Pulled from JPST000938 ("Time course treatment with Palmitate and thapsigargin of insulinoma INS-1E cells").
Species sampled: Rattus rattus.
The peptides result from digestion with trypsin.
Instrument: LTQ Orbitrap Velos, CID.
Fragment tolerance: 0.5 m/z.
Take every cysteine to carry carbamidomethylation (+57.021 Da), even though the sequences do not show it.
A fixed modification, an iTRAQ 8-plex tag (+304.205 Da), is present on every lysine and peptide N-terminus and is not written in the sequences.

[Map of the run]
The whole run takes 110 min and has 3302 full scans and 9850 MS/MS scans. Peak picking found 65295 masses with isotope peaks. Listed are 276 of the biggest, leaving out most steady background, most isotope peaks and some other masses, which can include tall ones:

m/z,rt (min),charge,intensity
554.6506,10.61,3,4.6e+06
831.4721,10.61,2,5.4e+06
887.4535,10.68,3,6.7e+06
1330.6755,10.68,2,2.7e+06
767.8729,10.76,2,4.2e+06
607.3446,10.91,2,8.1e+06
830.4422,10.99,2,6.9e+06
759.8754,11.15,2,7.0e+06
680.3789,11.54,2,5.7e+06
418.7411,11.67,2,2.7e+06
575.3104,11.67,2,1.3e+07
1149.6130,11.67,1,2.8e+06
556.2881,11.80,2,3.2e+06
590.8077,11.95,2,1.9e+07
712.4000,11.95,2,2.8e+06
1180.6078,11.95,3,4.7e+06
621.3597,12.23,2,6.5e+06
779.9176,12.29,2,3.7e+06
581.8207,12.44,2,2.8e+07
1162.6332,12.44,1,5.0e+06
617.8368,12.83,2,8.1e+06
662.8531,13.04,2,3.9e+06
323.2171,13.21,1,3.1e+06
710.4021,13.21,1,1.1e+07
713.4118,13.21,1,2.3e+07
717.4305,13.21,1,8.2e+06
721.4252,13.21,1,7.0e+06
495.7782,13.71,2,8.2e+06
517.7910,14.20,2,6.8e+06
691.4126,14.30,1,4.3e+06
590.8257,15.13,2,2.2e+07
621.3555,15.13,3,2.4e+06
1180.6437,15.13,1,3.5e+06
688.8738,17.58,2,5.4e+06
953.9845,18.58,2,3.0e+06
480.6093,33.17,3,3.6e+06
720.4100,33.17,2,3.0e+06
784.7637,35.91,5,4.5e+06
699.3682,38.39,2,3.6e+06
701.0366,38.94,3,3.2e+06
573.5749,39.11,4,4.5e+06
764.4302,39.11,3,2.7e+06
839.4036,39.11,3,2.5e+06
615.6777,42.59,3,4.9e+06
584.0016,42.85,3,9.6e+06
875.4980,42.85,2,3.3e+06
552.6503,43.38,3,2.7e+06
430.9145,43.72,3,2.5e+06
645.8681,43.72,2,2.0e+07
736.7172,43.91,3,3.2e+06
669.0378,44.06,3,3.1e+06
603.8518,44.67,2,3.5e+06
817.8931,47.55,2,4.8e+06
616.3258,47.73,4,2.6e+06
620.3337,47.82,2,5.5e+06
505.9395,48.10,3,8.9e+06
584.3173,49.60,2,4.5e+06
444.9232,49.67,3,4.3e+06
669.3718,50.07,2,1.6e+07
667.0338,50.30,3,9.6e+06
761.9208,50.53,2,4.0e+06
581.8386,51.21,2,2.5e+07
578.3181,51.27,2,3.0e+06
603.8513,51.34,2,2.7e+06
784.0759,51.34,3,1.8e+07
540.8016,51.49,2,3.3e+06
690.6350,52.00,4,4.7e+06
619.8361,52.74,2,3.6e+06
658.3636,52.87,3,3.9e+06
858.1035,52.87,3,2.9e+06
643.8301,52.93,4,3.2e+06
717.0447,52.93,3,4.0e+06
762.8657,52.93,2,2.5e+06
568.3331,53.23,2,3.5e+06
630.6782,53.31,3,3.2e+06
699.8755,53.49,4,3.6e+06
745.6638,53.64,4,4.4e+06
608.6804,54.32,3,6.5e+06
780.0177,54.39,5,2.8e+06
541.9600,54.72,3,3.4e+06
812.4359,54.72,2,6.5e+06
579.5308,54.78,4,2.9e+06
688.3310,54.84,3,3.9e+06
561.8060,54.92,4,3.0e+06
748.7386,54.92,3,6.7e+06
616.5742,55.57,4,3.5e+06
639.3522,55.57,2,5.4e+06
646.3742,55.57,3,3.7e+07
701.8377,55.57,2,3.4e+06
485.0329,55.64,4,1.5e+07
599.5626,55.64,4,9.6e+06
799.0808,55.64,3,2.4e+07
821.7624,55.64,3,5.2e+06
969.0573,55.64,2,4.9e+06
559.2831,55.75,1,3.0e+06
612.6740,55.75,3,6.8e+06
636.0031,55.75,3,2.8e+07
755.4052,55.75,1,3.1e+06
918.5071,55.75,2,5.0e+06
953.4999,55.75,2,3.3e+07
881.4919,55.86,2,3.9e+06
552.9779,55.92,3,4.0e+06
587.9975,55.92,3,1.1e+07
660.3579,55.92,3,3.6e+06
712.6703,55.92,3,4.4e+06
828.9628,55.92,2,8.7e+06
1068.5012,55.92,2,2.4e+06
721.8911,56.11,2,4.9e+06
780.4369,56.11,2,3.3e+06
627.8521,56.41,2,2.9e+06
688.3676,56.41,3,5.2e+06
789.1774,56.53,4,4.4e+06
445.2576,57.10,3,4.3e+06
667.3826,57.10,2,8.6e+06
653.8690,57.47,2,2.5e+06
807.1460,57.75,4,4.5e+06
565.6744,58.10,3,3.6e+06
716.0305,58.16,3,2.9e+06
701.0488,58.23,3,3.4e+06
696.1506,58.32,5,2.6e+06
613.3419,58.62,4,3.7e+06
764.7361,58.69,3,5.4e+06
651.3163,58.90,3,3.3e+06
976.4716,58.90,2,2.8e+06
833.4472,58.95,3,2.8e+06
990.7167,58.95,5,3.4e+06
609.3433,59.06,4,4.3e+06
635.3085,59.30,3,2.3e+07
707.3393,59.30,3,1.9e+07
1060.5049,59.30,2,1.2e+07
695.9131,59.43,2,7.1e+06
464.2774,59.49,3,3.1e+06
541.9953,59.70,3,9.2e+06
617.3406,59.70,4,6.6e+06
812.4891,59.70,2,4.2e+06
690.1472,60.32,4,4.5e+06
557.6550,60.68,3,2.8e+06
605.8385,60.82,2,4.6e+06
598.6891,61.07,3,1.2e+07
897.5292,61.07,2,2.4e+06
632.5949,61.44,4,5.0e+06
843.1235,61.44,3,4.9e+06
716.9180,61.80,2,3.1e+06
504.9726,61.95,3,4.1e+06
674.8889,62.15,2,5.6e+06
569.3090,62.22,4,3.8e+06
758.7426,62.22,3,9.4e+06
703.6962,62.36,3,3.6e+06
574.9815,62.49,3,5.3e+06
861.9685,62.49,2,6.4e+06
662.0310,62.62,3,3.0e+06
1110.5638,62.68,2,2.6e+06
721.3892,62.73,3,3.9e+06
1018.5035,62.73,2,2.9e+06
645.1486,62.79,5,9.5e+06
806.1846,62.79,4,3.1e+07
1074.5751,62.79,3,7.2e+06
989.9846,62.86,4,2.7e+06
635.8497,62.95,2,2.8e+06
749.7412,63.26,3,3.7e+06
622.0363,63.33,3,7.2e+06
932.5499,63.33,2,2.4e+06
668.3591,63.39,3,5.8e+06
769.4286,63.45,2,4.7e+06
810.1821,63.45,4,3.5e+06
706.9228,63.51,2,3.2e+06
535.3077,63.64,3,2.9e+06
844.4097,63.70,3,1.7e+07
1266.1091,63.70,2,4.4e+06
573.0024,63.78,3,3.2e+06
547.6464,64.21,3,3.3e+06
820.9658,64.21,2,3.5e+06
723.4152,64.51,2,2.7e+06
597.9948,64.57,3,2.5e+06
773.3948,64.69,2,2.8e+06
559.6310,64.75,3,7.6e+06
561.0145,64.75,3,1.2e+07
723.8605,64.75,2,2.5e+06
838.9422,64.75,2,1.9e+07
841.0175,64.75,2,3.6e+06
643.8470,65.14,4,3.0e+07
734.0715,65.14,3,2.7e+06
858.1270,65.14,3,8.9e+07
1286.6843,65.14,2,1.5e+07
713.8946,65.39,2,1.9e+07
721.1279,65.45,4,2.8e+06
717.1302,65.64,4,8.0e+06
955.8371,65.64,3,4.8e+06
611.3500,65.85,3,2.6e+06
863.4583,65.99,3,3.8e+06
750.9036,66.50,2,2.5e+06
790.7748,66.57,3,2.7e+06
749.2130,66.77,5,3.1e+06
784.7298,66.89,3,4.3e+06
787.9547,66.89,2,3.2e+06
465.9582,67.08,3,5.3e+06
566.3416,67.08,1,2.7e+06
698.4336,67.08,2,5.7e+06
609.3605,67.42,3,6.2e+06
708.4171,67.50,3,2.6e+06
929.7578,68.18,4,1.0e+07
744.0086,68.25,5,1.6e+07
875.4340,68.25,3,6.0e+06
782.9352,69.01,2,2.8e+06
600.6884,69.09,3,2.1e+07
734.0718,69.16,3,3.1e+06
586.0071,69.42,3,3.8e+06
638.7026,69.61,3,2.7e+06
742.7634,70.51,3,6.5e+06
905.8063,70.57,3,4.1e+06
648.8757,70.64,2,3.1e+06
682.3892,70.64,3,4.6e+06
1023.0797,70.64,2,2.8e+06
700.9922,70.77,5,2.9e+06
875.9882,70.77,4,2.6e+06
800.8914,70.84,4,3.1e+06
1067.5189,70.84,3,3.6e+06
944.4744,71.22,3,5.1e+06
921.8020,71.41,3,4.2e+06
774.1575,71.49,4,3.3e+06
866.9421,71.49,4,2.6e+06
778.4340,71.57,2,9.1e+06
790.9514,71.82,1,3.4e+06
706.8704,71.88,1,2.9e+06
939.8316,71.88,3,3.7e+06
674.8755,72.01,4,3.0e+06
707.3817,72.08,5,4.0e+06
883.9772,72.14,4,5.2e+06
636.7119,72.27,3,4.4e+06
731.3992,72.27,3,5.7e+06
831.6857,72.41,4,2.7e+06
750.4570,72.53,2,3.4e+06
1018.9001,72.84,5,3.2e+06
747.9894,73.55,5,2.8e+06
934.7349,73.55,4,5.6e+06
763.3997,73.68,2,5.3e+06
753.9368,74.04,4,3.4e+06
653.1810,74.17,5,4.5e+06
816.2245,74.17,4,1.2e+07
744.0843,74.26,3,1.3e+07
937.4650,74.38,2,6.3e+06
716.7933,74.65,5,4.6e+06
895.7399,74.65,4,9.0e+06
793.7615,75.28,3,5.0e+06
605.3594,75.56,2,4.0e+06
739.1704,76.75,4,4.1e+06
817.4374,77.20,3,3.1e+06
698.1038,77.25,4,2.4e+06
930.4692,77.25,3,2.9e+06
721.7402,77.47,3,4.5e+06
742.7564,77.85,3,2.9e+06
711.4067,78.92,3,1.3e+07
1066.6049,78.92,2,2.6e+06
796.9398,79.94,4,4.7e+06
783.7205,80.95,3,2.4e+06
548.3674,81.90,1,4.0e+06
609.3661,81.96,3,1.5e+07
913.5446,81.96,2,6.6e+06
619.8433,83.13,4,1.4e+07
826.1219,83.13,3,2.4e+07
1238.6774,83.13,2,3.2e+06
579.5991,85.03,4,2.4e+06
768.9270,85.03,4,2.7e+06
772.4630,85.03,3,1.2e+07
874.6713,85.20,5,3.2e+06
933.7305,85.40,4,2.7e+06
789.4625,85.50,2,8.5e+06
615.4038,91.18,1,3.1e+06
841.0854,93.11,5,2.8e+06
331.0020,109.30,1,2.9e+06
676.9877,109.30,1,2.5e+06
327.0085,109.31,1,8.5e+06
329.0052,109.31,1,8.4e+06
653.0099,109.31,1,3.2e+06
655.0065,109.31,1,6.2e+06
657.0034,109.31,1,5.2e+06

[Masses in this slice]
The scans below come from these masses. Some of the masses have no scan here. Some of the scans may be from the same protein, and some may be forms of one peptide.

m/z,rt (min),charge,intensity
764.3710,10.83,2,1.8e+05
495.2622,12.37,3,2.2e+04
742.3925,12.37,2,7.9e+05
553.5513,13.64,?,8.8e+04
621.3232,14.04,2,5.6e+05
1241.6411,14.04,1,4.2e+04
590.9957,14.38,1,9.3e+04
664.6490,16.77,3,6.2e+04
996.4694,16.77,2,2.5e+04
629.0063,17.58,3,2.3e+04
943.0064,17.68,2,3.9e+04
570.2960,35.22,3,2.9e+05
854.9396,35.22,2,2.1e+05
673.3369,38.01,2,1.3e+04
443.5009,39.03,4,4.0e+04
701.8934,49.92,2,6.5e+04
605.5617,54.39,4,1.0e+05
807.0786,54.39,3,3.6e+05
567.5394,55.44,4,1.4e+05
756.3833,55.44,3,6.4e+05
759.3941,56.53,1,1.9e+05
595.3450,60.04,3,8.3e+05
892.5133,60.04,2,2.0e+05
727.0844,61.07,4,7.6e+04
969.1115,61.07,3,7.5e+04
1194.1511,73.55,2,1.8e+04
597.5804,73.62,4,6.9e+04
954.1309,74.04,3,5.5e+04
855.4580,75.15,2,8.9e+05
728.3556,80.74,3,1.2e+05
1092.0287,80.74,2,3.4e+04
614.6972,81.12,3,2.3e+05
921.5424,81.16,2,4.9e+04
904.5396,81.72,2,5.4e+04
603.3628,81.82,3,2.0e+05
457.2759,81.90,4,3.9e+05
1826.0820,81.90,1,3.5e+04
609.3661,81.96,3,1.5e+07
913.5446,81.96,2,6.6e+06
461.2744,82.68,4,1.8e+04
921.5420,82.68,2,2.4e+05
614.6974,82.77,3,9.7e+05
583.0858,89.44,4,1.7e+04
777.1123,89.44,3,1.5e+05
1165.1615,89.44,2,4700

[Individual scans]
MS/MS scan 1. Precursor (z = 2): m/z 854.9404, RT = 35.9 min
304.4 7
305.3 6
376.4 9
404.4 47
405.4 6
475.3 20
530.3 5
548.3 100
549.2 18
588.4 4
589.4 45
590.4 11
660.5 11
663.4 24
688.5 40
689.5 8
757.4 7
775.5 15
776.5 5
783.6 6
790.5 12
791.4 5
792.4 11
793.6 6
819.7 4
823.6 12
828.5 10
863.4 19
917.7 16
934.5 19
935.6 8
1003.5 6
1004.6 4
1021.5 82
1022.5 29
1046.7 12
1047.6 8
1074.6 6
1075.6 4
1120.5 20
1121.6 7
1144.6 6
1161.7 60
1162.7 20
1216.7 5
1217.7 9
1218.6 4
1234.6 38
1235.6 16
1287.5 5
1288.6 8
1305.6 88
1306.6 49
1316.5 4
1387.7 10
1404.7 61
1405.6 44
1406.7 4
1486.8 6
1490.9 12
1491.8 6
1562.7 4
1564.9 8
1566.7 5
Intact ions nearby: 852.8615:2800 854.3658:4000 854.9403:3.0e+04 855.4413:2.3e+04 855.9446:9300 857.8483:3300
Possible peptides:
* VANVSAAEDSASQR 99%
Assigned peaks: 376.4 [a1]; 404.4 [b1]; 405.4 [b1 isotope]; 475.3 [b2]; 530.3 [y5-H2O]; 548.3 [y5]; 549.2 [y5 isotope]; 589.4 [b3]; 590.4 [b3 isotope]; 660.5 [a4]; 663.4 [y6]; 688.5 [b4]; 689.5 [b4 isotope]; 757.4 [b5-H2O]; 775.5 [b5]; 776.5 [b5 isotope]; 792.4 [y7]; 793.6 [y7 isotope]; 828.5 [b6-H2O]; 863.4 [y8]; 917.7 [b7]; 934.5 [y9]; 935.6 [y9 isotope]; 1003.5 [y10-H2O]; 1021.5 [y10]; 1022.5 [y10 isotope]; 1046.7 [b8]; 1047.6 [b8 isotope]; 1120.5 [y11]; 1121.6 [y11 isotope]; 1144.6 [b9-NH3]; 1161.7 [b9]; 1162.7 [b9 isotope]; 1216.7 [y12-H2O]; 1217.7 [y12-NH3]; 1218.6 [y12-NH3 isotope]; 1234.6 [y12]; 1235.6 [y12 isotope]; 1287.5 [y13-H2O]; 1288.6 [y13-NH3]; 1305.6 [y13]; 1306.6 [y13 isotope]; 1406.7 [b12]

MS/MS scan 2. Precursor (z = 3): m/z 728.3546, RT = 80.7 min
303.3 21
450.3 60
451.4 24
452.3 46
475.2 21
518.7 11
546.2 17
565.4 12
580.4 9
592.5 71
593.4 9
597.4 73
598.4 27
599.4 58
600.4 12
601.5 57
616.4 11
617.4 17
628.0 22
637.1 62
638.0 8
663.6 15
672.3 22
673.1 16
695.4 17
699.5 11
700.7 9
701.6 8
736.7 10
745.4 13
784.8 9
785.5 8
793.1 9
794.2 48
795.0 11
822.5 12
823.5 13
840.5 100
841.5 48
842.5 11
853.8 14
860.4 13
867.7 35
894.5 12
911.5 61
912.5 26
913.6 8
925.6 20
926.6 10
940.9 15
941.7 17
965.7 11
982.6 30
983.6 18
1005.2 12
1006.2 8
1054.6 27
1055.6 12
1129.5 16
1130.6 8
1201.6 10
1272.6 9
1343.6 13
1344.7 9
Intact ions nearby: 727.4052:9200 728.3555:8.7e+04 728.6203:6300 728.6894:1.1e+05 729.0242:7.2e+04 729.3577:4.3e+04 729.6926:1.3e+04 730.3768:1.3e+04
Possible peptides:
* FFQPTEM[+15.9949]AAQDFFQR 99%
Assigned peaks: 303.3 [y2]; 450.3 [y3]; 451.4 [y3 isotope]; 452.3 [b1]; 565.4 [y9 2+]; 580.4 [y4-NH3]; 592.5 [b7-H2O 2+]; 597.4 [y4]; 598.4 [y4 isotope]; 599.4 [b2]; 600.4 [b2 isotope]; 601.5 [b7 2+]; 628.0 [b8-H2O 2+]; 637.1 [b8 2+]; 663.6 [b9-H2O 2+]; 672.3 [b9 2+]; 699.5 [a3]; 736.7 [b10 2+]; 793.1 [y13 2+]; 794.2 [b11 2+]; 822.5 [y6-H2O]; 823.5 [y6-NH3]; 840.5 [y6]; 841.5 [y6 isotope]; 867.7 [b12 2+]; 894.5 [y7-NH3]; 911.5 [y7]; 912.5 [y7 isotope]; 925.6 [b5]; 926.6 [b5 isotope]; 940.9 [b13 2+]; 982.6 [y8]; 983.6 [y8 isotope]; 1005.2 [b14 2+]; 1054.6 [b6]; 1055.6 [b6 isotope]; 1129.5 [y9]; 1130.6 [y9 isotope]; 1201.6 [b7]; 1272.6 [b8]; 1343.6 [b9]; 1344.7 [b9 isotope]

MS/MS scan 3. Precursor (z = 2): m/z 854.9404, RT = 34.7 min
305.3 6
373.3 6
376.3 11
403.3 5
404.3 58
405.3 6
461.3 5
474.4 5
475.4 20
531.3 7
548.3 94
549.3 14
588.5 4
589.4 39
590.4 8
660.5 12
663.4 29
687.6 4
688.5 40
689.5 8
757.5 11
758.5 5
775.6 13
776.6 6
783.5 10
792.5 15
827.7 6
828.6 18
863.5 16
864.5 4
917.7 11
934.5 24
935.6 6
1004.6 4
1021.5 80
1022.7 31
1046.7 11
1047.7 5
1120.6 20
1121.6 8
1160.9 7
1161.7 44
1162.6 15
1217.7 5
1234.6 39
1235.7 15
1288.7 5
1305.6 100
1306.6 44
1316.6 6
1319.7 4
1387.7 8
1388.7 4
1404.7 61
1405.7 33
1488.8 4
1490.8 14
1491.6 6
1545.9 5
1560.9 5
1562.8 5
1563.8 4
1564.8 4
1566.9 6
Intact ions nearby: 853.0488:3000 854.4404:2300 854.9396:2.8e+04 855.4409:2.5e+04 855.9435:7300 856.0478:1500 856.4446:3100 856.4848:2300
The same precursor as scan 1. The peaks in common include that scan's y6, y7, y8, y9, y10, y11, y12 and y13.
Possible peptides:
* VANVSAAEDSASQR 99%
Assigned peaks: 373.3 [y3-NH3]; 376.3 [a1]; 404.3 [b1]; 405.3 [b1 isotope]; 461.3 [y4]; 475.4 [b2]; 531.3 [y5-NH3]; 548.3 [y5]; 549.3 [y5 isotope]; 589.4 [b3]; 590.4 [b3 isotope]; 660.5 [a4]; 663.4 [y6]; 688.5 [b4]; 689.5 [b4 isotope]; 757.5 [b5-H2O]; 775.6 [b5]; 776.6 [b5 isotope]; 792.5 [y7]; 828.6 [b6-H2O]; 863.5 [y8]; 864.5 [y8 isotope]; 917.7 [b7]; 934.5 [y9]; 935.6 [y9 isotope]; 1004.6 [y10-NH3]; 1021.5 [y10]; 1022.7 [y10 isotope]; 1046.7 [b8]; 1047.7 [b8 isotope]; 1120.6 [y11]; 1121.6 [y11 isotope]; 1161.7 [b9]; 1162.6 [b9 isotope]; 1217.7 [y12-NH3]; 1234.6 [y12]; 1235.7 [y12 isotope]; 1288.7 [y13-NH3]; 1305.6 [y13]; 1306.6 [y13 isotope]; 1319.7 [b11]

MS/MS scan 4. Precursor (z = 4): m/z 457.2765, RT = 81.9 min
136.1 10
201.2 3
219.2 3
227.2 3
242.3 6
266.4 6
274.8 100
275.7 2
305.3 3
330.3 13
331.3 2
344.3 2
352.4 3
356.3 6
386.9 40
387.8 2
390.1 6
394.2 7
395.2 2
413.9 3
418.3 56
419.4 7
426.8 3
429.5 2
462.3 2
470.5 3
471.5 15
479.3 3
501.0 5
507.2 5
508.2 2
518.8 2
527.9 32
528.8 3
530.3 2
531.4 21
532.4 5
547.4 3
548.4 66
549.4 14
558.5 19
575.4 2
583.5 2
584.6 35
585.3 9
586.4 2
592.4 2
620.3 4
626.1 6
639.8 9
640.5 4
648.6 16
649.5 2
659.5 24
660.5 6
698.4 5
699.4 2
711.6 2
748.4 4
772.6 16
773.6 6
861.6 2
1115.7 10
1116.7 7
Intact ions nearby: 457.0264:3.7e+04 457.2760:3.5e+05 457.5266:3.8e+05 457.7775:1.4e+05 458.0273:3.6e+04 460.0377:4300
Possible peptides:
* IIQLLDDYPK 99%
Assigned peaks: 136.1 [imm Y]; 274.8 [y2 2+]; 330.3 [b3 2+]; 356.3 [y3 2+]; 386.9 [b4 2+]; 413.9 [y4 2+]; 418.3 [b1]; 419.4 [b1 isotope]; 471.5 [y5 2+]; 501.0 [b6 2+]; 518.8 [y6-H2O 2+]; 527.9 [y6 2+]; 531.4 [b2]; 532.4 [b2 isotope]; 548.4 [y2]; 549.4 [y2 isotope]; 558.5 [b7 2+]; 575.4 [y7-H2O 2+]; 584.6 [y7 2+]; 648.6 [y8 2+]; 659.5 [b3]; 660.5 [b3 isotope]; 772.6 [b4]; 773.6 [b4 isotope]; 1115.7 [b7]; 1116.7 [b7 isotope]

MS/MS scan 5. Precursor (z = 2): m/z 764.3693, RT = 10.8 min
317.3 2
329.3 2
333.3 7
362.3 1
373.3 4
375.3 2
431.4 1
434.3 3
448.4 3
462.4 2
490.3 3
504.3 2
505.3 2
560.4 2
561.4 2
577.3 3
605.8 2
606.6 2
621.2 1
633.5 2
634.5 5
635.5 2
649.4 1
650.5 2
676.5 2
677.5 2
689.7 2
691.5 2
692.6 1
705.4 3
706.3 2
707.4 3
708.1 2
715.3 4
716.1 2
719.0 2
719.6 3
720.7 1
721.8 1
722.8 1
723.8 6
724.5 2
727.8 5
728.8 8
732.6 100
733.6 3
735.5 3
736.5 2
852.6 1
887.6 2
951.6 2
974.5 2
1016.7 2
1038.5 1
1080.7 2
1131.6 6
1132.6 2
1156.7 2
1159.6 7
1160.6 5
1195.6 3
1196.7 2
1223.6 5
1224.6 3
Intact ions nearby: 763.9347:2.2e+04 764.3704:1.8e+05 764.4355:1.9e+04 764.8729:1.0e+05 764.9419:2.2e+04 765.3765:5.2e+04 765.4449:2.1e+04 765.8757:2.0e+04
Possible peptides:
* GQSQM[+15.9949]VEDASR 90%
Assigned peaks: 333.3 [y3]; 448.4 [y4]; 490.3 [b2]; 676.5 [y6]; 705.4 [b4]; 706.3 [b4 isotope]; 1195.6 [b8]; 1196.7 [b8 isotope]

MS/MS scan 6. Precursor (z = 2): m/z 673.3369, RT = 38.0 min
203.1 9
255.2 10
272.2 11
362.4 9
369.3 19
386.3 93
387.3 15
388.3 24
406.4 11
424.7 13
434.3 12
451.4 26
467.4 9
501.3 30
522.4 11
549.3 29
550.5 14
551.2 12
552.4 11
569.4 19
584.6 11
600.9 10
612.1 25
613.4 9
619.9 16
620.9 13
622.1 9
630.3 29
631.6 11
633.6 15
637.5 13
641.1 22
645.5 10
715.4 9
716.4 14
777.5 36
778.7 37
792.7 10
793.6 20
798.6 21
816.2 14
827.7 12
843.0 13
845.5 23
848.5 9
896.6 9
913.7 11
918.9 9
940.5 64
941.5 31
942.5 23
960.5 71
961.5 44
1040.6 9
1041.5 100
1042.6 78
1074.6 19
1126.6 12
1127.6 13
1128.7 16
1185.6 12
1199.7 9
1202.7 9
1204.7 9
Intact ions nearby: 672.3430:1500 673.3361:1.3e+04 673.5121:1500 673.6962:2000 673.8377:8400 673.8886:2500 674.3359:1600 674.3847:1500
Possible peptides:
* TYFEDNPR 99%
Assigned peaks: 255.2 [y2-NH3]; 272.2 [y2]; 386.3 [y3]; 387.3 [y3 isotope]; 406.4 [b1]; 501.3 [y4]; 569.4 [b2]; 613.4 [y5-NH3]; 630.3 [y5]; 716.4 [b3]; 777.5 [y6]; 845.5 [b4]; 940.5 [y7]; 941.5 [y7 isotope]; 960.5 [b5]; 961.5 [b5 isotope]; 1074.6 [b6]

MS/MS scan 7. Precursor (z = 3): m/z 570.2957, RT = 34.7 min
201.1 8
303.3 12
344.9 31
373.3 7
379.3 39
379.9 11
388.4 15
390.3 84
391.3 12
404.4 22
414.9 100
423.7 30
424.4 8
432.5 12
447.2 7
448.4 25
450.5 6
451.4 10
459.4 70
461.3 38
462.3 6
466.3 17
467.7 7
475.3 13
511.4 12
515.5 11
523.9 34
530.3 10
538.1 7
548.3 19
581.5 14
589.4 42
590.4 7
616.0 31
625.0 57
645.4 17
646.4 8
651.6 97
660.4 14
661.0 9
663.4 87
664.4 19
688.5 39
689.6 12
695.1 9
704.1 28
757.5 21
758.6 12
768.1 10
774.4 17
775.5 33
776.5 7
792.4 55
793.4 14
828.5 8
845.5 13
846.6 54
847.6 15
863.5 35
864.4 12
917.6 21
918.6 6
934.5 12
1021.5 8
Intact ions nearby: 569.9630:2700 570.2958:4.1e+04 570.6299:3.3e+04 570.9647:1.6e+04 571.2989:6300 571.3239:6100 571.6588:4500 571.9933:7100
Same neutral mass as scan 1, at another charge. Shared peaks include that scan's b5, b7, y5, y6, y7, y8, y9 and y10.
Possible peptides:
* VANVSAAEDSASQR 99%
Assigned peaks: 303.3 [y2]; 373.3 [y3-NH3]; 390.3 [y3]; 391.3 [y3 isotope]; 404.4 [b1]; 432.5 [y8 2+]; 447.2 [a2]; 450.5 [b7-H2O 2+]; 459.4 [b7 2+]; 461.3 [y4]; 462.3 [y4 isotope]; 467.7 [y9 2+]; 475.3 [b2]; 511.4 [y10 2+]; 523.9 [b8 2+]; 530.3 [y5-H2O]; 548.3 [y5]; 581.5 [b9 2+]; 589.4 [b3]; 590.4 [b3 isotope]; 616.0 [b10-H2O 2+]; 625.0 [b10 2+]; 651.6 [b11-H2O 2+]; 660.4 [b11 2+]; 663.4 [y6]; 664.4 [y6 isotope]; 688.5 [b4]; 689.6 [b4 isotope]; 695.1 [b12-H2O 2+]; 704.1 [b12 2+]; 757.5 [b5-H2O]; 758.6 [b5-H2O isotope]; 768.1 [b13 2+]; 774.4 [y7-H2O]; 775.5 [b5]; 776.5 [b5 isotope]; 792.4 [y7]; 793.4 [y7 isotope]; 828.5 [b6-H2O]; 846.6 [b6]; 847.6 [b6 isotope]; 863.5 [y8]; 864.4 [y8 isotope]; 917.6 [b7]; 918.6 [b7 isotope]; 934.5 [y9]; 1021.5 [y10]

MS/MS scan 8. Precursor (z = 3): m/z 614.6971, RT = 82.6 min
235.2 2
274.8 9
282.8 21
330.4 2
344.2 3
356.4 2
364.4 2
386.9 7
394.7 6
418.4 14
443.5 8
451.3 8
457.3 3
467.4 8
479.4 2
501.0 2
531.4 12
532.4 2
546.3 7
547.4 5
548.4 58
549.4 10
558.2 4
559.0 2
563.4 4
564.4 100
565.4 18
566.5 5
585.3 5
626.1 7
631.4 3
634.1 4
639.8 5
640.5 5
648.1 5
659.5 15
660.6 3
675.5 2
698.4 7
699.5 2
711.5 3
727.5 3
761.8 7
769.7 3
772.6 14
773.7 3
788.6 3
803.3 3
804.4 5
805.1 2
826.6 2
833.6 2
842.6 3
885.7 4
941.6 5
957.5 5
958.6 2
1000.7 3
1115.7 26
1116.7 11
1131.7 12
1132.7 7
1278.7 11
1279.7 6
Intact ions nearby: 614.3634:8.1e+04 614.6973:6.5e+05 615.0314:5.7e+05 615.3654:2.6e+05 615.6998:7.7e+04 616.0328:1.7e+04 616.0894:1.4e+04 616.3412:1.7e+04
Compared with scan 4, this peptide measures about 15.99 Da heavier. The peaks in common include that scan's b1, b2, b3, b4, b6 2+ and b7. Shifted by that mass, divided by the ion's charge: that scan's y2 to 564.4, y2 2+ to 282.8, y3 2+ to 364.4, y5 2+ to 479.4.
Possible peptides:
* IIQLLDDYP[+15.9949]K 90%
Assigned peaks: 282.8 [y2 2+]; 364.4 [y3 2+]; 418.4 [b1]; 443.5 [b5 2+]; 451.3 [y1]; 479.4 [y5 2+]; 501.0 [b6 2+]; 531.4 [b2]; 532.4 [b2 isotope]; 564.4 [y2]; 565.4 [y2 isotope]; 659.5 [b3]; 660.6 [b3 isotope]; 727.5 [y3]; 772.6 [b4]; 773.7 [b4 isotope]; 842.6 [y4]; 885.7 [b5]; 957.5 [y5]; 958.6 [y5 isotope]; 1000.7 [b6]; 1115.7 [b7]; 1116.7 [b7 isotope]; 1278.7 [b8]; 1279.7 [b8 isotope]

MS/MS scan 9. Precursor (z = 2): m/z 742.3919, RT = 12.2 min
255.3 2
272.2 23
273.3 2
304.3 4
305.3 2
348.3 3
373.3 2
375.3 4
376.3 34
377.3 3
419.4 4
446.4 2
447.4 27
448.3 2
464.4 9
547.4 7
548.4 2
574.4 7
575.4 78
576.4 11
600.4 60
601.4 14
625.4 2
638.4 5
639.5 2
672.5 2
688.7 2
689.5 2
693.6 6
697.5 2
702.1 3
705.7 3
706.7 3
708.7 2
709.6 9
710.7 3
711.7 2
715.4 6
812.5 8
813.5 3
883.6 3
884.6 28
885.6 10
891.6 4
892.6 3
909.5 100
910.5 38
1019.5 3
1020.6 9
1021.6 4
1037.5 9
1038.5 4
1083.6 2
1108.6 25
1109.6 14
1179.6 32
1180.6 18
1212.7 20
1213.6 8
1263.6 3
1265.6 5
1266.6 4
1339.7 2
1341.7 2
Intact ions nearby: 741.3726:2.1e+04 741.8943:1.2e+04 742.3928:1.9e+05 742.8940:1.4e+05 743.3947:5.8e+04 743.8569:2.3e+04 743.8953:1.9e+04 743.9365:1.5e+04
Possible peptides:
* AAQPPDGAAEPR 99%
Assigned peaks: 255.3 [y2-NH3]; 272.2 [y2]; 348.3 [a1]; 376.3 [b1]; 377.3 [b1 isotope]; 419.4 [a2]; 447.4 [b2]; 448.3 [b2 isotope]; 547.4 [a3]; 575.4 [b3]; 576.4 [b3 isotope]; 600.4 [y6]; 601.4 [y6 isotope]; 672.5 [b4]; 697.5 [y7-H2O]; 715.4 [y7]; 812.5 [y8]; 813.5 [y8 isotope]; 884.6 [b6]; 885.6 [b6 isotope]; 891.6 [y9-H2O]; 909.5 [y9]; 910.5 [y9 isotope]; 1019.5 [y10-H2O]; 1020.6 [y10-NH3]; 1021.6 [y10-NH3 isotope]; 1037.5 [y10]; 1038.5 [y10 isotope]; 1083.6 [b9]; 1108.6 [y11]; 1109.6 [y11 isotope]; 1212.7 [b10]; 1213.6 [b10 isotope]

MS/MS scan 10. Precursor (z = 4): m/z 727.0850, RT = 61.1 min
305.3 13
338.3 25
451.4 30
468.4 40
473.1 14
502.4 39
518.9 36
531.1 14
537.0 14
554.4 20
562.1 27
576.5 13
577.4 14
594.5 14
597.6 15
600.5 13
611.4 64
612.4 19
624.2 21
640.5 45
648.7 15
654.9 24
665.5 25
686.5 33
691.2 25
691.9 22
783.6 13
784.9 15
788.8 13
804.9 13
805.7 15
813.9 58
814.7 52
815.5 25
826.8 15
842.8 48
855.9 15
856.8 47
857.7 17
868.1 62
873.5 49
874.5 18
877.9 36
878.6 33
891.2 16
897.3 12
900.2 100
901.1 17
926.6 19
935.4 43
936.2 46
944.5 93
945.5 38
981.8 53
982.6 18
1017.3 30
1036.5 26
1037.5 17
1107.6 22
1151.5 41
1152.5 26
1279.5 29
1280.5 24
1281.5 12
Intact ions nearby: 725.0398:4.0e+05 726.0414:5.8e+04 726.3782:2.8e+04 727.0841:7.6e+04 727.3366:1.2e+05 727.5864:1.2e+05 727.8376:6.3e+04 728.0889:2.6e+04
Possible peptides:
* YW[+31.9898]EEYSKGADYM[+15.9949]DCLYR 90%
Assigned peaks: 338.3 [y2]; 451.4 [y3]; 468.4 [b1]; 518.9 [y7 2+]; 576.5 [y8 2+]; 600.5 [y12 3+]; 611.4 [y4]; 612.4 [y4 isotope]; 640.5 [y10 2+]; 654.9 [y13 3+]; 686.5 [b2]; 842.8 [b8 2+]; 856.8 [y11 2+]; 873.5 [y6]; 874.5 [y6 isotope]; 877.9 [b9 2+]; 900.2 [y12 2+]; 926.6 [b10-H2O 2+ or b4-H2O]; 935.4 [b10 2+]; 944.5 [b4]; 945.5 [b4 isotope]; 981.8 [y13 2+]; 1017.3 [b11 2+]; 1036.5 [y7]; 1037.5 [y7 isotope]; 1107.6 [b5]; 1151.5 [y8]; 1152.5 [y8 isotope]; 1279.5 [y10]; 1280.5 [y10 isotope]

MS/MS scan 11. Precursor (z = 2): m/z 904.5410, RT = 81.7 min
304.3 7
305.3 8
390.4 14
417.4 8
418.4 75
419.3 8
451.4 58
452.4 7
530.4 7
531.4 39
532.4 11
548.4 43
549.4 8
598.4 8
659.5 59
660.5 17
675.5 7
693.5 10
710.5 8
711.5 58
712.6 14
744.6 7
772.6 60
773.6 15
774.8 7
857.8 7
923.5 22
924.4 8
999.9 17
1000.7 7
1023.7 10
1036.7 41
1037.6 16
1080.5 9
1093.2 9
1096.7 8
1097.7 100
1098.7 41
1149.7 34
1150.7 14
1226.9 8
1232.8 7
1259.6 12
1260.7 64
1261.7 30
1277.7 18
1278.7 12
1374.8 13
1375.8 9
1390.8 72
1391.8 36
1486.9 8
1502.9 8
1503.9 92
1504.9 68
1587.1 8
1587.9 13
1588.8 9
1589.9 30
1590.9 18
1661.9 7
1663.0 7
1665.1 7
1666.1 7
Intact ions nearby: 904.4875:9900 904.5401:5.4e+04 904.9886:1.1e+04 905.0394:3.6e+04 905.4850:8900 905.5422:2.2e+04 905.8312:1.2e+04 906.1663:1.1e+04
Against scan 4, this peptide measures about 18.01 Da lighter. Shared peaks include scan 4's b1, b2, b3, b4 and y2. Moved by the same mass: that scan's b7 to 1097.7.
Possible peptides:
* IIQLLDD[-18.0106]YPK 80%
* IIQLLD[-18.0106]DYPK 10%
Assigned peaks, taking the likeliest candidate: 390.4 [a1]; 418.4 [b1]; 419.3 [b1 isotope]; 451.4 [y1]; 452.4 [y1 isotope]; 530.4 [y2-H2O]; 531.4 [b2]; 532.4 [b2 isotope]; 548.4 [y2]; 549.4 [y2 isotope]; 659.5 [b3]; 660.5 [b3 isotope]; 693.5 [y3-H2O]; 711.5 [y3]; 712.6 [y3 isotope]; 744.6 [a4]; 772.6 [b4]; 773.6 [b4 isotope]; 857.8 [a5]; 923.5 [y5]; 924.4 [y5 isotope]; 1000.7 [b6]; 1036.7 [y6]; 1037.6 [y6 isotope]; 1097.7 [b7]; 1098.7 [b7 isotope]; 1149.7 [y7]; 1150.7 [y7 isotope]; 1232.8 [a8]; 1259.6 [y8-H2O]; 1260.7 [b8]; 1261.7 [b8 isotope]; 1277.7 [y8]; 1278.7 [y8 isotope]; 1390.8 [y9]; 1391.8 [y9 isotope]

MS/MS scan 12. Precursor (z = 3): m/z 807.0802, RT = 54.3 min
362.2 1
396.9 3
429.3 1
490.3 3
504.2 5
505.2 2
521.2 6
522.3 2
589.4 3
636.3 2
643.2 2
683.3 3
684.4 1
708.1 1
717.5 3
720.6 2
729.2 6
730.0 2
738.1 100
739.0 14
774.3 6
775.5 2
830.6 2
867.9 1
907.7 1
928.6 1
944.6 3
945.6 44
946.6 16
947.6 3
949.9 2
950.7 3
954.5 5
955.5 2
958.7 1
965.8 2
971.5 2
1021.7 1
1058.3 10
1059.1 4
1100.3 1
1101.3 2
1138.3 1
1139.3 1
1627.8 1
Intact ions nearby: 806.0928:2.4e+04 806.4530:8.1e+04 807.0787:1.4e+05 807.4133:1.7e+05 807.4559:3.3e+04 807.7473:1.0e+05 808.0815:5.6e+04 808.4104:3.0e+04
Possible peptides:
* GQVQLDPQTLQDRDW[+31.9898]QR 90%
Assigned peaks: 362.2 [b1]; 396.9 [y5 2+]; 490.3 [b2]; 504.2 [y3-NH3]; 505.2 [y3-NH3 isotope]; 521.2 [y3]; 522.3 [y3 isotope]; 589.4 [b3]; 636.3 [y4]; 717.5 [b4]; 738.1 [y11 2+]; 774.3 [y5-H2O]; 775.5 [y5-H2O isotope]; 830.6 [b5]; 945.6 [b6]; 946.6 [b6 isotope]; 949.9 [b14 2+]

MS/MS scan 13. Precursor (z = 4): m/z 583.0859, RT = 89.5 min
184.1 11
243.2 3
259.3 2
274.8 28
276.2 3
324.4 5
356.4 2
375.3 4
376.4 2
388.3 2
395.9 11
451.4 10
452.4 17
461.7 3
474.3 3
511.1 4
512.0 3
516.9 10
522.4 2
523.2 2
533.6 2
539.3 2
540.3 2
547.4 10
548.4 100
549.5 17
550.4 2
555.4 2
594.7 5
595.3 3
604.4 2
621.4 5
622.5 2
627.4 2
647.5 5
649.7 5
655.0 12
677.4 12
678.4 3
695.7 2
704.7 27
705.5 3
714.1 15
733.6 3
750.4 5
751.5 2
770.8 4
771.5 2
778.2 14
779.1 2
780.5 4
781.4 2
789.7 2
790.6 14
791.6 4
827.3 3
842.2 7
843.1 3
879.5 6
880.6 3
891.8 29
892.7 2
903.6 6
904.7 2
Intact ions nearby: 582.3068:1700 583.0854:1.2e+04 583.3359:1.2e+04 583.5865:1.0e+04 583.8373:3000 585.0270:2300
Possible peptides:
* GSVELLEEFVFQVPK 99%
Assigned peaks: 274.8 [y2 2+ or b3 2+]; 395.9 [b5 2+]; 451.4 [y1]; 452.4 [b6 2+]; 516.9 [b7 2+]; 548.4 [y2 or b3]; 647.5 [y3]; 655.0 [b9 2+]; 677.4 [b4]; 678.4 [b4 isotope]; 704.7 [b10 2+]; 714.1 [y9 2+]; 778.2 [b11 2+]; 790.6 [b5]; 791.6 [b5 isotope]; 891.8 [y12 2+ or b13 2+]; 903.6 [b6]; 904.7 [b6 isotope]

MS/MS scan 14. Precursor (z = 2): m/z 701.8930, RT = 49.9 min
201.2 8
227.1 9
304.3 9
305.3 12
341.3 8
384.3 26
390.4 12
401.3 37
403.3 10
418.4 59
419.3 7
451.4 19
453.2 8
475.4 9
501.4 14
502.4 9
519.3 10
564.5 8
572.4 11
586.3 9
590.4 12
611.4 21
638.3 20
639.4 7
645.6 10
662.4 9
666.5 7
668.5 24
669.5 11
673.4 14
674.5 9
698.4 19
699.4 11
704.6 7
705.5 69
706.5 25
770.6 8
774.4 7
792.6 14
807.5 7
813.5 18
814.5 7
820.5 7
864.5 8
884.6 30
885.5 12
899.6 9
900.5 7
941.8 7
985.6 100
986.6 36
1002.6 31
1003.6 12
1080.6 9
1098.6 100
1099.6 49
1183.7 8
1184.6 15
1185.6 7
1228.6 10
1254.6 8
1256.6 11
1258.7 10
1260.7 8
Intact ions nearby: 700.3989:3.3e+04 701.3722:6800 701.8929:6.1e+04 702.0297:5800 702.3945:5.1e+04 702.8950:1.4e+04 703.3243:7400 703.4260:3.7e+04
Possible peptides:
* LTADSPIPER 99%
Assigned peaks: 304.3 [y2]; 384.3 [y3-NH3]; 390.4 [a1]; 401.3 [y3]; 418.4 [b1]; 419.3 [b1 isotope]; 501.4 [b2-H2O]; 519.3 [b2]; 572.4 [b3-H2O]; 590.4 [b3]; 611.4 [y5]; 698.4 [y6]; 699.4 [y6 isotope]; 705.5 [b4]; 706.5 [b4 isotope]; 774.4 [b5-H2O]; 792.6 [b5]; 813.5 [y7]; 814.5 [y7 isotope]; 884.6 [y8]; 885.5 [y8 isotope]; 985.6 [y9]; 986.6 [y9 isotope]; 1002.6 [b7]; 1003.6 [b7 isotope]; 1228.6 [b9]

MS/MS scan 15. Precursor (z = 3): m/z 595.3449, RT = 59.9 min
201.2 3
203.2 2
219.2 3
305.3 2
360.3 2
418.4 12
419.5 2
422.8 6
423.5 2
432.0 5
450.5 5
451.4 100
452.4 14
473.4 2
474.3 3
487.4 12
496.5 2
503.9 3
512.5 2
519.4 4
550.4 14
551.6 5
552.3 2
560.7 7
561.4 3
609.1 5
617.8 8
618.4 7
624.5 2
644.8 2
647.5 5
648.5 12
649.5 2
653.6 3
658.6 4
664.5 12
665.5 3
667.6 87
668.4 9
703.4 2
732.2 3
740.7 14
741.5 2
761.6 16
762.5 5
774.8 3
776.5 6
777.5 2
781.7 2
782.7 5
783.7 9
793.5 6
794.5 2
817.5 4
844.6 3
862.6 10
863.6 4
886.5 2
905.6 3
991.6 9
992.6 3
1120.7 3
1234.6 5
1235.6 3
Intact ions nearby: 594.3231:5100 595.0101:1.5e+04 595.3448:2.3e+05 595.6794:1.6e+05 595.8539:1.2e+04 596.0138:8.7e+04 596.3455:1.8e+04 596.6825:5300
Possible peptides:
* ITELTEENVK 99%
Assigned peaks: 418.4 [b1]; 419.5 [b1 isotope]; 422.8 [b5-H2O 2+]; 432.0 [b5 2+]; 451.4 [y1]; 452.4 [y1 isotope]; 487.4 [b6-H2O 2+]; 512.5 [y6 2+]; 519.4 [b2]; 550.4 [y2]; 551.6 [y2 isotope]; 617.8 [b8 2+]; 647.5 [y3-NH3]; 648.5 [b3]; 649.5 [b3 isotope]; 664.5 [y3]; 665.5 [y3 isotope]; 667.6 [b9 2+]; 761.6 [b4]; 762.5 [b4 isotope]; 776.5 [y4-NH3]; 777.5 [y4-NH3 isotope]; 793.5 [y4]; 794.5 [y4 isotope]; 844.6 [b5-H2O]; 862.6 [b5]; 863.6 [b5 isotope]; 905.6 [y5-NH3]; 991.6 [b6]; 992.6 [b6 isotope]; 1120.7 [b7]

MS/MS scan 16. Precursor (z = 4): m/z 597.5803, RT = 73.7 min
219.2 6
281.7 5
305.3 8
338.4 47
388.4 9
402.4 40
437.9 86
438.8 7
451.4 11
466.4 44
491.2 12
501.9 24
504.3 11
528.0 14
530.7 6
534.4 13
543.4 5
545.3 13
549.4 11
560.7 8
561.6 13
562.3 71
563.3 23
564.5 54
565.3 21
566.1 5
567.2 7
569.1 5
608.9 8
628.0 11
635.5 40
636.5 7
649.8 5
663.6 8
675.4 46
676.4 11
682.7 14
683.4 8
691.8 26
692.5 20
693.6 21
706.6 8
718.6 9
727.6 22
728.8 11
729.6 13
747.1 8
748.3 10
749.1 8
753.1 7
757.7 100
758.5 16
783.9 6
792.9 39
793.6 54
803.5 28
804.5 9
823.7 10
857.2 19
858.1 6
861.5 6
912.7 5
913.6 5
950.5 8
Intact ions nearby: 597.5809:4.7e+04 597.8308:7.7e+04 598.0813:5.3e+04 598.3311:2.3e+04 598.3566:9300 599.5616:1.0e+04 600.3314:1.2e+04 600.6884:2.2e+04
Possible peptides:
* ADALQAGASQFETSAAKL 99%
Assigned peaks: 338.4 [b4 2+]; 402.4 [b5 2+]; 437.9 [b6 2+]; 466.4 [b7 2+]; 491.2 [b2]; 534.4 [a3]; 545.3 [b9 2+]; 562.3 [b3]; 563.3 [b3 isotope]; 564.5 [y2]; 565.3 [y2 isotope]; 635.5 [y3]; 636.5 [y3 isotope]; 649.8 [y9 2+]; 675.4 [b4]; 676.4 [b4 isotope]; 682.7 [b11 2+]; 693.6 [y10 2+]; 706.6 [y4]; 757.7 [y12 2+]; 792.9 [y13 2+]; 793.6 [y5]; 803.5 [b5]; 804.5 [b5 isotope]; 857.2 [y14 2+]

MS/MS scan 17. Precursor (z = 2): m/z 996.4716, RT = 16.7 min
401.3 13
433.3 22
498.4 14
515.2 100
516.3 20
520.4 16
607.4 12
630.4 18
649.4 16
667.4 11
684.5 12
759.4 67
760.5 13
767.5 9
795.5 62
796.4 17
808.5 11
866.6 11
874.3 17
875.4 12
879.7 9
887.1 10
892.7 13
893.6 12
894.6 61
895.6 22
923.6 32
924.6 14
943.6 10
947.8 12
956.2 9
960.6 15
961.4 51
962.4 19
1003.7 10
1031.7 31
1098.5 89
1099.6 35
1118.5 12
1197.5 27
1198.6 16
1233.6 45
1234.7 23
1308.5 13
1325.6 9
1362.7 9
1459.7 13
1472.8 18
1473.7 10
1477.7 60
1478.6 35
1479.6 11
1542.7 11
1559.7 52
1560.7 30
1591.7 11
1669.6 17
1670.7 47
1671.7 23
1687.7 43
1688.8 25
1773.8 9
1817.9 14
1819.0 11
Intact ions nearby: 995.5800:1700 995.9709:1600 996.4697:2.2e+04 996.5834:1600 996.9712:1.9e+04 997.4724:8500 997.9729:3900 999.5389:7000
Possible peptides:
* QSFQVHSDEDNPER 99%
Assigned peaks: 401.3 [y3]; 433.3 [b1]; 498.4 [y4-NH3]; 515.2 [y4]; 516.3 [y4 isotope]; 520.4 [b2]; 630.4 [y5]; 649.4 [b3-H2O]; 667.4 [b3]; 759.4 [y6]; 760.5 [y6 isotope]; 767.5 [a4]; 795.5 [b4]; 796.4 [b4 isotope]; 866.6 [a5]; 874.3 [y7]; 894.6 [b5]; 895.6 [b5 isotope]; 961.4 [y8]; 962.4 [y8 isotope]; 1003.7 [a6]; 1031.7 [b6]; 1098.5 [y9]; 1099.6 [y9 isotope]; 1118.5 [b7]; 1197.5 [y10]; 1198.6 [y10 isotope]; 1233.6 [b8]; 1234.7 [b8 isotope]; 1325.6 [y11]; 1362.7 [b9]; 1459.7 [b10-H2O]; 1472.8 [y12]; 1473.7 [y12 isotope]; 1477.7 [b10]; 1478.6 [b10 isotope]; 1542.7 [y13-NH3]; 1559.7 [y13]; 1560.7 [y13 isotope]; 1591.7 [b11]; 1817.9 [b13]; 1819.0 [b13 isotope]

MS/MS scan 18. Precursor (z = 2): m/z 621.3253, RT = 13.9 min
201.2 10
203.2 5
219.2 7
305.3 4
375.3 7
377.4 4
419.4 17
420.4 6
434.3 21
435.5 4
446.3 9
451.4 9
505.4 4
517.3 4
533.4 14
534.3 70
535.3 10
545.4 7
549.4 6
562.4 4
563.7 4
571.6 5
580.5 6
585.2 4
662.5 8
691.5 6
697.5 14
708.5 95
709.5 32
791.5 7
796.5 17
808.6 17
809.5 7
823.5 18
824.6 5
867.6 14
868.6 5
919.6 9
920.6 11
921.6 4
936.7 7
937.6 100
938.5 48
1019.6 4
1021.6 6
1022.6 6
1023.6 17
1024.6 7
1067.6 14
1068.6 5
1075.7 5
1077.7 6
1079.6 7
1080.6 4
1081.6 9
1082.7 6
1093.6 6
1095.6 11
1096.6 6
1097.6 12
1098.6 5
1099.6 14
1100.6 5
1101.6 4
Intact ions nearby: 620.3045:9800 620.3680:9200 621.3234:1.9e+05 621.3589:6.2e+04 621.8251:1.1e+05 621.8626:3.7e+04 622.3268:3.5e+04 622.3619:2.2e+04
Possible peptides:
* NDYVAAER 99%
Assigned peaks: 375.3 [y3]; 419.4 [b1]; 420.4 [b1 isotope]; 446.3 [y4]; 517.3 [b2-NH3]; 534.3 [b2]; 535.3 [b2 isotope]; 545.4 [y5]; 691.5 [y6-NH3]; 697.5 [b3]; 708.5 [y6]; 709.5 [y6 isotope]; 796.5 [b4]; 823.5 [y7]; 824.6 [y7 isotope]; 867.6 [b5]; 868.6 [b5 isotope]; 920.6 [b6-H2O]; 1067.6 [b7]; 1068.6 [b7 isotope]

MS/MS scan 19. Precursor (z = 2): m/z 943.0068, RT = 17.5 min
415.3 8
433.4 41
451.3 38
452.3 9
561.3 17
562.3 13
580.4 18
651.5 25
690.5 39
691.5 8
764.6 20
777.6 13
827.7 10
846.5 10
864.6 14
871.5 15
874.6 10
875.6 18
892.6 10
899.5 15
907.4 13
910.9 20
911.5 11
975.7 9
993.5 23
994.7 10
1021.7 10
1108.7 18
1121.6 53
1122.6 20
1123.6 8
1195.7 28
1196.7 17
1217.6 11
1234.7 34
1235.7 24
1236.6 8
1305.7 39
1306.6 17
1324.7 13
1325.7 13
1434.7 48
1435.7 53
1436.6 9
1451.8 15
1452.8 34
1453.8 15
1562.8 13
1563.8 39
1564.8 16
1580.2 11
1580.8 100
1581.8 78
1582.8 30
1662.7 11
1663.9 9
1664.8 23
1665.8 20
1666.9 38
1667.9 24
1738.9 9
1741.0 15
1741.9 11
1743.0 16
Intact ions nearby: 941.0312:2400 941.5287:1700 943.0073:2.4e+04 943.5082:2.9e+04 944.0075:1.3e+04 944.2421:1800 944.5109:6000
Possible peptides:
* QQESSEQLAEK 99%
Assigned peaks: 433.4 [b1 or y1-H2O]; 451.3 [y1]; 452.3 [y1 isotope]; 561.3 [b2]; 580.4 [y2]; 651.5 [y3]; 690.5 [b3]; 691.5 [b3 isotope]; 764.6 [y4]; 846.5 [b5-H2O]; 864.6 [b5]; 874.6 [y5-H2O]; 875.6 [y5-NH3]; 892.6 [y5]; 993.5 [b6]; 994.7 [b6 isotope]; 1021.7 [y6]; 1108.7 [y7]; 1121.6 [b7]; 1122.6 [b7 isotope]; 1195.7 [y8]; 1196.7 [y8 isotope]; 1217.6 [b8-NH3]; 1234.7 [b8]; 1235.7 [b8 isotope]; 1305.7 [b9]; 1306.6 [b9 isotope]; 1324.7 [y9]; 1325.7 [y9 isotope]; 1434.7 [b10]; 1452.8 [y10]; 1453.8 [y10 isotope]

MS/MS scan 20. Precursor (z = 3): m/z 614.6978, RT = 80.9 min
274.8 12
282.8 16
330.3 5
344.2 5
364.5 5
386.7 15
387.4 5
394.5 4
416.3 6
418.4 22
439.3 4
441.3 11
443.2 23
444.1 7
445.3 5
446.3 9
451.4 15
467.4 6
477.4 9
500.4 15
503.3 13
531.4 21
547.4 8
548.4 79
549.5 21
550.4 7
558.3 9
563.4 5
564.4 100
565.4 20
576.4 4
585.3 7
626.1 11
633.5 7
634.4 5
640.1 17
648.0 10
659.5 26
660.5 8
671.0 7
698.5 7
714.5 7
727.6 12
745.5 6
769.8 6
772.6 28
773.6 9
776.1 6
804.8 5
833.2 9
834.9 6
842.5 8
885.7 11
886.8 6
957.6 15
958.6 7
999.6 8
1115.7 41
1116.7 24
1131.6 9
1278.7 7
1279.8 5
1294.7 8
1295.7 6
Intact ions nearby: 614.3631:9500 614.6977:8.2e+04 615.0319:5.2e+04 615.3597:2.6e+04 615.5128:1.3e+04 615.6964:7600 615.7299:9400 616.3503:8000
Same precursor as scan 8, but 2 min earlier. Shared peaks include scan 8's b8, y1, y2, y2 2+, y3, y3 2+, y4 and y5.
Possible peptides:
* IIQLLDDYP[+15.9949]K 90%
Assigned peaks: 282.8 [y2 2+]; 364.5 [y3 2+]; 418.4 [b1]; 443.2 [b5 2+]; 451.4 [y1]; 503.3 [a2]; 531.4 [b2]; 547.4 [y2-NH3]; 558.3 [b7 2+]; 564.4 [y2]; 565.4 [y2 isotope]; 640.1 [b8 2+]; 659.5 [b3]; 660.5 [b3 isotope]; 727.6 [y3]; 772.6 [b4]; 773.6 [b4 isotope]; 842.5 [y4]; 885.7 [b5]; 886.8 [b5 isotope]; 957.6 [y5]; 958.6 [y5 isotope]; 1115.7 [b7]; 1116.7 [b7 isotope]; 1278.7 [b8]; 1279.8 [b8 isotope]

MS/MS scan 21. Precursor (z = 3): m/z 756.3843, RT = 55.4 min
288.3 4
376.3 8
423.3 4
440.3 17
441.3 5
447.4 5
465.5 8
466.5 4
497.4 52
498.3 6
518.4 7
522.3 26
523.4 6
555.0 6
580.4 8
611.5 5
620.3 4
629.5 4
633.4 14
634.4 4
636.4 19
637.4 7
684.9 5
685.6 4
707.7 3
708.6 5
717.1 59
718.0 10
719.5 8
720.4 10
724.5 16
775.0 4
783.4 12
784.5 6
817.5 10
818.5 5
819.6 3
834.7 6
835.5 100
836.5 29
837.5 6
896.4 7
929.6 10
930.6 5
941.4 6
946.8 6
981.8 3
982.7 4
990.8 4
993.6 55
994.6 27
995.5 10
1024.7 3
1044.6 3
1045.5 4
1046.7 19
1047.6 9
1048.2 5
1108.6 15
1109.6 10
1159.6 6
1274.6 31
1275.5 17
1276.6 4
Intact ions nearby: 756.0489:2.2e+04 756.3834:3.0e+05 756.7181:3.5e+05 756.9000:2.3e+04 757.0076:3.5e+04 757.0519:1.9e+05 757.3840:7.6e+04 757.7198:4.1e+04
Possible peptides:
* AAADSDPNLDPLM[+15.9949]NPHIR 99%
Assigned peaks: 288.3 [y2]; 376.3 [b1]; 447.4 [b2]; 497.4 [y8 2+]; 518.4 [b3]; 522.3 [y4]; 523.4 [y4 isotope]; 555.0 [y9 2+]; 580.4 [b9 2+]; 611.5 [y10 2+]; 633.4 [b4]; 634.4 [b4 isotope]; 636.4 [y5]; 637.4 [y5 isotope]; 717.1 [y12 2+]; 720.4 [b5]; 783.4 [y6]; 784.5 [y6 isotope]; 817.5 [b6-H2O]; 818.5 [b6-H2O isotope]; 835.5 [b6]; 836.5 [b6 isotope]; 990.8 [b16 2+]; 993.6 [y8]; 994.6 [y8 isotope]; 1046.7 [b8]; 1047.6 [b8 isotope]; 1108.6 [y9]; 1109.6 [y9 isotope]; 1159.6 [b9]; 1274.6 [b10]; 1275.5 [b10 isotope]

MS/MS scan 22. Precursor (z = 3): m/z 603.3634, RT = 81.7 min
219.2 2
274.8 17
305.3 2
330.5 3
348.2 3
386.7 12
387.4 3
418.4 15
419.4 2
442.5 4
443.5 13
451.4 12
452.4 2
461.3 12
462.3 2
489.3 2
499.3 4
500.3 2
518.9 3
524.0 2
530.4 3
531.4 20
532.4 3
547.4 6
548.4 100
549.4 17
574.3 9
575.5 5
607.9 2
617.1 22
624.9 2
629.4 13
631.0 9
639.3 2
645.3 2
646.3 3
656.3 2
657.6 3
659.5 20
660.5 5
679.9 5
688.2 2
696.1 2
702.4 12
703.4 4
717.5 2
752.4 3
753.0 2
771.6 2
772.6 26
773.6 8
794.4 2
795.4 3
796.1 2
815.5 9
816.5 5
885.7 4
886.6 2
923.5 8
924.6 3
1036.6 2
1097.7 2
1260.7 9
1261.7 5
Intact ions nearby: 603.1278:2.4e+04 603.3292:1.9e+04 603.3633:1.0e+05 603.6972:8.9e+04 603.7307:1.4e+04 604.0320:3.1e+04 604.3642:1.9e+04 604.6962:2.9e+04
Possible peptides:
* IIQLLDD[-18.0106]YPK 45%
* IIQLLD[-18.0106]DYPK 45%
Assigned peaks, taking the likeliest candidate: 274.8 [y2 2+]; 418.4 [b1]; 419.4 [b1 isotope]; 443.5 [b5 2+]; 451.4 [y1]; 452.4 [y1 isotope]; 518.9 [y6 2+]; 530.4 [y2-H2O]; 531.4 [b2]; 532.4 [b2 isotope]; 548.4 [y2]; 631.0 [b8 2+]; 659.5 [b3]; 660.5 [b3 isotope]; 696.1 [y9 2+]; 772.6 [b4]; 773.6 [b4 isotope]; 885.7 [b5]; 886.6 [b5 isotope]; 923.5 [y5]; 924.6 [y5 isotope]; 1036.6 [y6]; 1097.7 [b7]; 1260.7 [b8 or y8-NH3]

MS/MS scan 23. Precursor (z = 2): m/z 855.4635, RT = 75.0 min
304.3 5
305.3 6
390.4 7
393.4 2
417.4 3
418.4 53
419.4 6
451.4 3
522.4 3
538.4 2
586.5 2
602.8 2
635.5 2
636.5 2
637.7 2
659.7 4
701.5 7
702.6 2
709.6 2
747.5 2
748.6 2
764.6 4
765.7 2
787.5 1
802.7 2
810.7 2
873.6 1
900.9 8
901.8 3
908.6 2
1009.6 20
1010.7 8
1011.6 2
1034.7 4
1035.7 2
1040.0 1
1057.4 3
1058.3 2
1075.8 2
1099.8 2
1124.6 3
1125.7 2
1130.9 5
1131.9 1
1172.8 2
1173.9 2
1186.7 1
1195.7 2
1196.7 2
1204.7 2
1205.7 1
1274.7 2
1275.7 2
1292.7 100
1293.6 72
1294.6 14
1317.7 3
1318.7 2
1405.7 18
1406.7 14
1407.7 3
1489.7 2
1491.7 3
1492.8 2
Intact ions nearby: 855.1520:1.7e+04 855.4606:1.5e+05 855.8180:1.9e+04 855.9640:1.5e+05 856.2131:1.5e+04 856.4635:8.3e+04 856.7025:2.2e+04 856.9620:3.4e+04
Possible peptides:
* LPADTCLLEFAR 99%
Assigned peaks: 390.4 [a1]; 393.4 [y3]; 418.4 [b1]; 419.4 [b1 isotope]; 522.4 [y4]; 701.5 [b4]; 702.6 [b4 isotope]; 802.7 [b5]; 1009.6 [y8]; 1010.7 [y8 isotope]; 1124.6 [y9]; 1125.7 [y9 isotope]; 1275.7 [y11-NH3]; 1292.7 [y11]; 1293.6 [y11 isotope]

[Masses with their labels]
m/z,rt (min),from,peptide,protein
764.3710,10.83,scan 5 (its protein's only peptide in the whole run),GQSQM[+15.9949]VEDASR,Accs (rests on one peptide)
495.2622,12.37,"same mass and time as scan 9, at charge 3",AAQPPDGAAEPR,Bcr
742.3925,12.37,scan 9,AAQPPDGAAEPR,Bcr
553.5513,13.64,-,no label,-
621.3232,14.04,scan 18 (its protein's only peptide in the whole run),NDYVAAER,Napg (rests on one peptide)
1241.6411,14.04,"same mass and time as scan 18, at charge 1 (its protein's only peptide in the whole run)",NDYVAAER,Napg (rests on one peptide)
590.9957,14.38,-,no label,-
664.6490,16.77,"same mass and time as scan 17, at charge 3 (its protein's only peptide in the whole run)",QSFQVHSDEDNPER,Lyrm9 (rests on one peptide)
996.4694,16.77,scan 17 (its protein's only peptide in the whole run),QSFQVHSDEDNPER,Lyrm9 (rests on one peptide)
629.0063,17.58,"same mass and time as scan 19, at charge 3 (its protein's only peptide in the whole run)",QQESSEQLAEK,Svil (rests on one peptide)
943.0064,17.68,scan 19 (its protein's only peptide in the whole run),QQESSEQLAEK,Svil (rests on one peptide)
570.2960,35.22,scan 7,VANVSAAEDSASQR,Ddx56
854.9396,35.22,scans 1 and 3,VANVSAAEDSASQR,Ddx56
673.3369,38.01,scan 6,TYFEDNPR,Ddx56
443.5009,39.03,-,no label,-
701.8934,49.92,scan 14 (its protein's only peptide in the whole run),LTADSPIPER,Ext2 (rests on one peptide)
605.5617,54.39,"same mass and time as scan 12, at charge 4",GQVQLDPQTLQDRDW[+31.9898]QR,Bcr
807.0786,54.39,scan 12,GQVQLDPQTLQDRDW[+31.9898]QR,Bcr
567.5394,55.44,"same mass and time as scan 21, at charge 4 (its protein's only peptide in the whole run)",AAADSDPNLDPLM[+15.9949]NPHIR,Zfpl1 (rests on one peptide)
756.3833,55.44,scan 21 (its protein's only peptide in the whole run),AAADSDPNLDPLM[+15.9949]NPHIR,Zfpl1 (rests on one peptide)
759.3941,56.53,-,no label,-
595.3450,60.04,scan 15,ITELTEENVK,Polr2c
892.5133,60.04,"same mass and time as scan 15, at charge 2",ITELTEENVK,Polr2c
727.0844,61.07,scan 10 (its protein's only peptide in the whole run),YW[+31.9898]EEYSKGADYM[+15.9949]DCLYR,Cul2 (rests on one peptide)
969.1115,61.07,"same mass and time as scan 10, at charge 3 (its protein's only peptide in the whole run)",YW[+31.9898]EEYSKGADYM[+15.9949]DCLYR,Cul2 (rests on one peptide)
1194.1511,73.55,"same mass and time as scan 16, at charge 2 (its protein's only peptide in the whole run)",ADALQAGASQFETSAAKL,Vamp3 (or a close relative) (rests on one peptide)
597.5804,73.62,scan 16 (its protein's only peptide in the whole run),ADALQAGASQFETSAAKL,Vamp3 (or a close relative) (rests on one peptide)
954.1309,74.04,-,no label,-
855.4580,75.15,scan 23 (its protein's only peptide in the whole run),LPADTCLLEFAR,Lpcat1 (rests on one peptide)
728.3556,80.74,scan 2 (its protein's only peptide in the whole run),FFQPTEM[+15.9949]AAQDFFQR,Ap2a1 (rests on one peptide)
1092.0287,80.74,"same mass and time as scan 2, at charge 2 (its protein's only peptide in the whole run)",FFQPTEM[+15.9949]AAQDFFQR,Ap2a1 (rests on one peptide)
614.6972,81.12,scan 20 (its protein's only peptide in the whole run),IIQLLDDYP[+15.9949]K,Rplp0 (rests on one peptide)
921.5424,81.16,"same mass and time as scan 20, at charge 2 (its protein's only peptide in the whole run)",IIQLLDDYP[+15.9949]K,Rplp0 (rests on one peptide)
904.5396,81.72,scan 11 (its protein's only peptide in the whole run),IIQLLDD[-18.0106]YPK (site uncertain),Rplp0 (rests on one peptide)
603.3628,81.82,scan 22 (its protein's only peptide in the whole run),IIQLLDD[-18.0106]YPK (site uncertain),Rplp0 (rests on one peptide)
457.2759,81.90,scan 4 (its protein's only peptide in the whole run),IIQLLDDYPK,Rplp0 (rests on one peptide)
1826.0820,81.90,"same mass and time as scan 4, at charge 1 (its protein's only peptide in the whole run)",IIQLLDDYPK,Rplp0 (rests on one peptide)
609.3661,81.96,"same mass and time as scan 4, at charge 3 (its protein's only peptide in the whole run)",IIQLLDDYPK,Rplp0 (rests on one peptide)
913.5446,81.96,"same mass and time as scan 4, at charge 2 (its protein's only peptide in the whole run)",IIQLLDDYPK,Rplp0 (rests on one peptide)
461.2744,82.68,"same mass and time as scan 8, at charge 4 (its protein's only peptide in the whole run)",IIQLLDDYP[+15.9949]K,Rplp0 (rests on one peptide)
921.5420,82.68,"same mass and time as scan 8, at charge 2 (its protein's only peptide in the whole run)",IIQLLDDYP[+15.9949]K,Rplp0 (rests on one peptide)
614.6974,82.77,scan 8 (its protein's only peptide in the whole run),IIQLLDDYP[+15.9949]K,Rplp0 (rests on one peptide)
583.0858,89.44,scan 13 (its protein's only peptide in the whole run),GSVELLEEFVFQVPK,Ints15 (rests on one peptide)
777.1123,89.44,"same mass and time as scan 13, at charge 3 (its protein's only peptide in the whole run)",GSVELLEEFVFQVPK,Ints15 (rests on one peptide)
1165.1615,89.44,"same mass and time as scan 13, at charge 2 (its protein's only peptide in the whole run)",GSVELLEEFVFQVPK,Ints15 (rests on one peptide)

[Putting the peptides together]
- Scans 1, 3, 6 and 7: 2 peptides of Probable ATP-dependent RNA helicase DDX56 (Ddx56, A0A0G2K0E0, Rattus norvegicus). These scans cover residues 115-128 and 462-469 of its 546 residues.
- Scans 9 and 12: 2 peptides of Breakpoint cluster region protein (Bcr, F1LXF1, Rattus norvegicus). These scans cover residues 80-91 and 1000-1016 of its 1270 residues.